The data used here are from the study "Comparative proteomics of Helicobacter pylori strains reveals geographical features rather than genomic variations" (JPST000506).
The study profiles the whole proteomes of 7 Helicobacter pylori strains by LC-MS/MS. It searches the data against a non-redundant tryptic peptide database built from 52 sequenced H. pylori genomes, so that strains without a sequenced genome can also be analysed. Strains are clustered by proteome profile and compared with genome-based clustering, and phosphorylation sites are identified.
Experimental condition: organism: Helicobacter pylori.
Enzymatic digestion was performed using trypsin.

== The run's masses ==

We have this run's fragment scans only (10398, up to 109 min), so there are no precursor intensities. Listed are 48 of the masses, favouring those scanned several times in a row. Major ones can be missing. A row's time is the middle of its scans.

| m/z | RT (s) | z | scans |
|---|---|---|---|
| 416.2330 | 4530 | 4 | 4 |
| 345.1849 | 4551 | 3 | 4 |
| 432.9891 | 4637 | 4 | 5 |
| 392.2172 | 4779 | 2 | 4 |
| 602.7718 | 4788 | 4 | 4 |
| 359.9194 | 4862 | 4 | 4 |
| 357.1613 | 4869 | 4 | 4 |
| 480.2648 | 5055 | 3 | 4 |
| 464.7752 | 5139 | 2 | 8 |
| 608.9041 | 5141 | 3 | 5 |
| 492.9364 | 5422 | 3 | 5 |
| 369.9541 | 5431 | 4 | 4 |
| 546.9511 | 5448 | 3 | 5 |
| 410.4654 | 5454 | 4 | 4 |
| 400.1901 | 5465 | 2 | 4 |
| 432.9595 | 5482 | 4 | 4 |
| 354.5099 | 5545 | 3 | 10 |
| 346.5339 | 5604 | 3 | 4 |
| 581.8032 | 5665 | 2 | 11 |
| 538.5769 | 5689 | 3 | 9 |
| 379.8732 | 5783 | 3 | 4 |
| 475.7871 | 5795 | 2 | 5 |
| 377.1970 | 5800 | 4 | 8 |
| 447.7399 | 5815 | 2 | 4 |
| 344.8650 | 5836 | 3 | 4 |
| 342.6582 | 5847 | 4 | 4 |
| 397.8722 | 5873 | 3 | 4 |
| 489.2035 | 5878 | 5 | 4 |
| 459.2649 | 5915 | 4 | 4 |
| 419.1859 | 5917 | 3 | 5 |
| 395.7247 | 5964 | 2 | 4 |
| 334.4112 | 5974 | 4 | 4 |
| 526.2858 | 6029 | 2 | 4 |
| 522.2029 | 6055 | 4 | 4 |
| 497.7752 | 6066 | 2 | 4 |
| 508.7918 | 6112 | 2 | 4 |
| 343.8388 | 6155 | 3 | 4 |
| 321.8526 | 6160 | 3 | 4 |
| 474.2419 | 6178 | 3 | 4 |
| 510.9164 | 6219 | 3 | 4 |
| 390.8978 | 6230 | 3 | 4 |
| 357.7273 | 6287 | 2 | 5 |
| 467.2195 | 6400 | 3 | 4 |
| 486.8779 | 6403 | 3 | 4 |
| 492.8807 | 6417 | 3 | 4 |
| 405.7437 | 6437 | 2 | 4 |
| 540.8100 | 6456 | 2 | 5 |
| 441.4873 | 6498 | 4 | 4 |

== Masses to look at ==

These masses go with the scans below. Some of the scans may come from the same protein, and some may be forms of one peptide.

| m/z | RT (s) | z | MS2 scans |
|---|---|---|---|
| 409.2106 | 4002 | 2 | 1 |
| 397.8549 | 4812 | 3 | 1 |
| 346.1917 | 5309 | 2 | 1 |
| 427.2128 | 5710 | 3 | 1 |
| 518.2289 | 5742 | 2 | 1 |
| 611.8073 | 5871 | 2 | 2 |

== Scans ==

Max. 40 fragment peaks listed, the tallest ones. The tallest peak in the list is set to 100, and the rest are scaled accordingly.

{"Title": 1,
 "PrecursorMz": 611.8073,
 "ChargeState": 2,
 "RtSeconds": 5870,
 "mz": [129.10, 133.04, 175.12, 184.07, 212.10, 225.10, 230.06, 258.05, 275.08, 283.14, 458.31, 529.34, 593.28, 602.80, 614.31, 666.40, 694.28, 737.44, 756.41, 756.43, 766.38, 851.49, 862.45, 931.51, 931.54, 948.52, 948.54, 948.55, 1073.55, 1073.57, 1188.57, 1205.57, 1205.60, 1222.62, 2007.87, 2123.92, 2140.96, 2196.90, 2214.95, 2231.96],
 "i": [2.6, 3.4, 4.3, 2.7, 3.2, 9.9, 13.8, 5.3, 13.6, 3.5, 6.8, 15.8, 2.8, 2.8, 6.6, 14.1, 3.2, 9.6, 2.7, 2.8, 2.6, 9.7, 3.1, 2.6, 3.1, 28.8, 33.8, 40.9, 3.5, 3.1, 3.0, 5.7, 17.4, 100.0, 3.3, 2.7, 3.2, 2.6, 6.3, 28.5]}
Interpretation: C[+57.0215]NPNAHAGIIR
Match probability: 0.99
From: Ribonucleoside-diphosphate reductase subunit alpha (nrdA, P55982)
Fragment matches:
  175.12 y1 +R
  458.31 y4 +GII
  529.34 y5 +A
  666.40 y6 +H
  737.44 y7 +A
  851.49 y8 +N
  948.54 y9 +P
  275.08 b2 +C[+57.0215]N
  694.28 b6
  931.51 y9-NH3
  258.05 b2-NH3
  133.04 a1
  602.80 precursor-H2O++
  1222.62 precursor
  283.14 int. PNA

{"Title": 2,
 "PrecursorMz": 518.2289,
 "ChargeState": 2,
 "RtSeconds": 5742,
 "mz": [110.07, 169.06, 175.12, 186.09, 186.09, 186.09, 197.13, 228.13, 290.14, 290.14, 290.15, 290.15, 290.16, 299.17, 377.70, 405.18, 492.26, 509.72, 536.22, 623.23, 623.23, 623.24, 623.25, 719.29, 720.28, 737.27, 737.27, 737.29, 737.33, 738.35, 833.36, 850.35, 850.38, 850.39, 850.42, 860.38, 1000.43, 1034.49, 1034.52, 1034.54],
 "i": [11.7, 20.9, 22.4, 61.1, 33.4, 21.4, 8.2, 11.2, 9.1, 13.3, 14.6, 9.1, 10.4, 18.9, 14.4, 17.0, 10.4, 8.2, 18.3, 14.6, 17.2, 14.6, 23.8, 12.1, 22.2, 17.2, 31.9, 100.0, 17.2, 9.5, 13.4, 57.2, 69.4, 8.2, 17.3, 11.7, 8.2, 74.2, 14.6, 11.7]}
Interpretation: GQINSMDDR
Match probability: 0.99
From: Elongation factor G (fusA, P56002)
Fragment matches:
  175.12 y1 +R
  290.15 y2 +D
  405.18 y3 +D
  536.22 y4 +M
  623.25 y5 +S
  737.29 y6 +N
  850.38 y7 +I
  186.09 b2 +GQ
  299.17 b3 +I
  719.29 y6-H2O
  720.28 y6-NH3
  833.36 y7-NH3
  169.06 b2-NH3
  509.72 precursor-NH3++
  228.13 int. IN

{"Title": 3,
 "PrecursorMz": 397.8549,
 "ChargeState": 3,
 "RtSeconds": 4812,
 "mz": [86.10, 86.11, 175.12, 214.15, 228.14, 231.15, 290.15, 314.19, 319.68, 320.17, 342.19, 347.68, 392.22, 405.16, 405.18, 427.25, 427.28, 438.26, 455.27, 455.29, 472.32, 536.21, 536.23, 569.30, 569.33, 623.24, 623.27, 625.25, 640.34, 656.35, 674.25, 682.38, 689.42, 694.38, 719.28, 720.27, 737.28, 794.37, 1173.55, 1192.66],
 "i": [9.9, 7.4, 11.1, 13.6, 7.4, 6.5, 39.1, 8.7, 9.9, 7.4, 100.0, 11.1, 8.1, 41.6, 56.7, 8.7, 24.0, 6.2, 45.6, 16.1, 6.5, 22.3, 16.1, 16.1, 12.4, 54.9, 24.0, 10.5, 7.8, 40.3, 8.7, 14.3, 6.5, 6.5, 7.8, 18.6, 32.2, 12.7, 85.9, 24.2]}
Against scan 2, the neutral mass is about 156.10 Da heavier. Recurring here: scan 2's y1, y2, y3, y4, y5 and y6. Shifted by that mass: that scan's b2 to 342.19 (b3 here), b3 to 455.27 (b4 here).
Interpretation: RGQINSMDDR
Match probability: 0.99
From: Elongation factor G (fusA, P56002)
Fragment matches:
  175.12 y1 +R
  290.15 y2 +D
  405.18 y3 +D
  536.21 y4 +M
  623.24 y5 +S
  737.28 y6 +N
  342.19 b3 +RGQ
  455.27 b4 +I
  228.14 b4++
  569.33 b5 +N
  656.35 b6 +S
  719.28 y6-H2O
  720.27 y6-NH3
  438.26 b4-NH3
  319.68 b6-H2O++
  320.17 b6-NH3++
  314.19 a3
  427.28 a4
  86.10 L/I immonium

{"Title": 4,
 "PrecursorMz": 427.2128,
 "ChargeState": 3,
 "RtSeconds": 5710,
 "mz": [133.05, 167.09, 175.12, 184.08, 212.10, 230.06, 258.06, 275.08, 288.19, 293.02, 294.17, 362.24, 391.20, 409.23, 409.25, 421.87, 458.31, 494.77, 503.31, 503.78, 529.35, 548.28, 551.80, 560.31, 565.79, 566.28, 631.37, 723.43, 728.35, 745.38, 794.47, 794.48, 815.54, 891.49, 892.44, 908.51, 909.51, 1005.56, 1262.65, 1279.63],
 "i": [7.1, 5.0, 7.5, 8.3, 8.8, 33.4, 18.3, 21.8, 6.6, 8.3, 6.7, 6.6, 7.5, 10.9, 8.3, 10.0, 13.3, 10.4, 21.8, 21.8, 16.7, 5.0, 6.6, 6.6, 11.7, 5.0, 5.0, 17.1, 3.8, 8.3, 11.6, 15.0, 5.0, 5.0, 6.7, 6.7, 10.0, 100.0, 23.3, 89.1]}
Compared with scan 1, the neutral mass is about 57.02 Da heavier. The peaks in common include that scan's b2, y1, y4 and y5. Shifted by that mass: scan 1's y6 to 723.43, y7 to 794.47, y8 to 908.51, y9 to 1005.56.
Interpretation: C[+57.0215]NPNAH[+57.0215]AGIIR
Match probability: 0.90
From: Ribonucleoside-diphosphate reductase subunit alpha (nrdA, P55982)
Fragment matches:
  175.12 y1 +R
  458.31 y4 +GII
  529.35 y5 +A
  723.43 y6 +H[+57.0215]
  794.47 y7 +A
  908.51 y8 +N
  1005.56 y9 +P
  560.31 y10++ +N
  275.08 b2 +C[+57.0215]N
  891.49 y8-NH3
  494.77 y9-NH3++
  258.06 b2-NH3
  1279.63 precursor
  212.10 int. NP

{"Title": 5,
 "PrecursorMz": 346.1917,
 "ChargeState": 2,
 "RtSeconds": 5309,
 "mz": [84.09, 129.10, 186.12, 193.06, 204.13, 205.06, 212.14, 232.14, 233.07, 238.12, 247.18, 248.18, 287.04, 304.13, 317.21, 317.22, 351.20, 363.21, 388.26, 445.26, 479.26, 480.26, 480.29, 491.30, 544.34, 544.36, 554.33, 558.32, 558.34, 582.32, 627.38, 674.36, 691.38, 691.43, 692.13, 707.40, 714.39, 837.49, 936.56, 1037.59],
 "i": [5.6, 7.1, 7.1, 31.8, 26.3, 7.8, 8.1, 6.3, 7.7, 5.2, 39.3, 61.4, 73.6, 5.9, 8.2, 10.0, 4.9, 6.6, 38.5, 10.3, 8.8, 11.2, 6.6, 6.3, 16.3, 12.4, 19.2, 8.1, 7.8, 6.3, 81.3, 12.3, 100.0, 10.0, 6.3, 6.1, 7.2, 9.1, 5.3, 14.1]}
Interpretation: M[+15.9949]GVALGK
Match probability: 0.99
From: Elongation factor G (fusA, P56002)
Fragment matches:
  204.13 y2 +GK
  317.22 y3 +L
  388.26 y4 +A
  544.34 y6 +GV
  205.06 b2 +M[+15.9949]G
  304.13 b3 +V
  129.10 y1-H2O
  186.12 y4-NH3++
  691.38 precursor

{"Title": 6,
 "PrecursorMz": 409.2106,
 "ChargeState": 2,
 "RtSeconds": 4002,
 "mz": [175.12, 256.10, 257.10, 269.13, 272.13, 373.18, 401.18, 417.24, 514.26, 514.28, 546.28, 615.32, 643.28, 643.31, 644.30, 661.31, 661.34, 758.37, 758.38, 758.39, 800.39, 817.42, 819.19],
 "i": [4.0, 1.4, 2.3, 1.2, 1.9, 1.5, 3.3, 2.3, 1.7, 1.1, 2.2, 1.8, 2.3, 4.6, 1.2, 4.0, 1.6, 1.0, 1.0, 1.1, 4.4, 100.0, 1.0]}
Interpretation: VGDKNER
Match probability: 0.90
From: DEAD/DEAH box helicase (B0X69_06125, A0A4Y4WUD2)
Fragment matches:
  175.12 y1 +R
  546.28 y4 +KNE
  661.34 y5 +D
  272.13 b3 +VGD
  514.26 b5 +KN
  643.31 b6 +E
  401.18 y3-NH3
  644.30 y5-NH3
  817.42 precursor

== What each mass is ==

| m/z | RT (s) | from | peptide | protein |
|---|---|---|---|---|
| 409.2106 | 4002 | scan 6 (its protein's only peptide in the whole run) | VGDKNER | DEAD/DEAH box helicase (A0A4Y4WUD2) (rests on one peptide) |
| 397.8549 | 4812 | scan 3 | RGQINSMDDR | fusA |
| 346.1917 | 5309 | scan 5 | M[+15.9949]GVALGK | fusA |
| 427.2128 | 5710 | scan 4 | C[+57.0215]NPNAH[+57.0215]AGIIR | nrdA |
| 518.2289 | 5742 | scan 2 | GQINSMDDR | fusA |
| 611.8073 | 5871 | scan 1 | C[+57.0215]NPNAHAGIIR | nrdA |

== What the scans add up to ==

- Scans 2, 3 and 5: 3 peptides of Elongation factor G (fusA, P56002). These scans cover residues 423-429 and 627-636 of its 692 residues.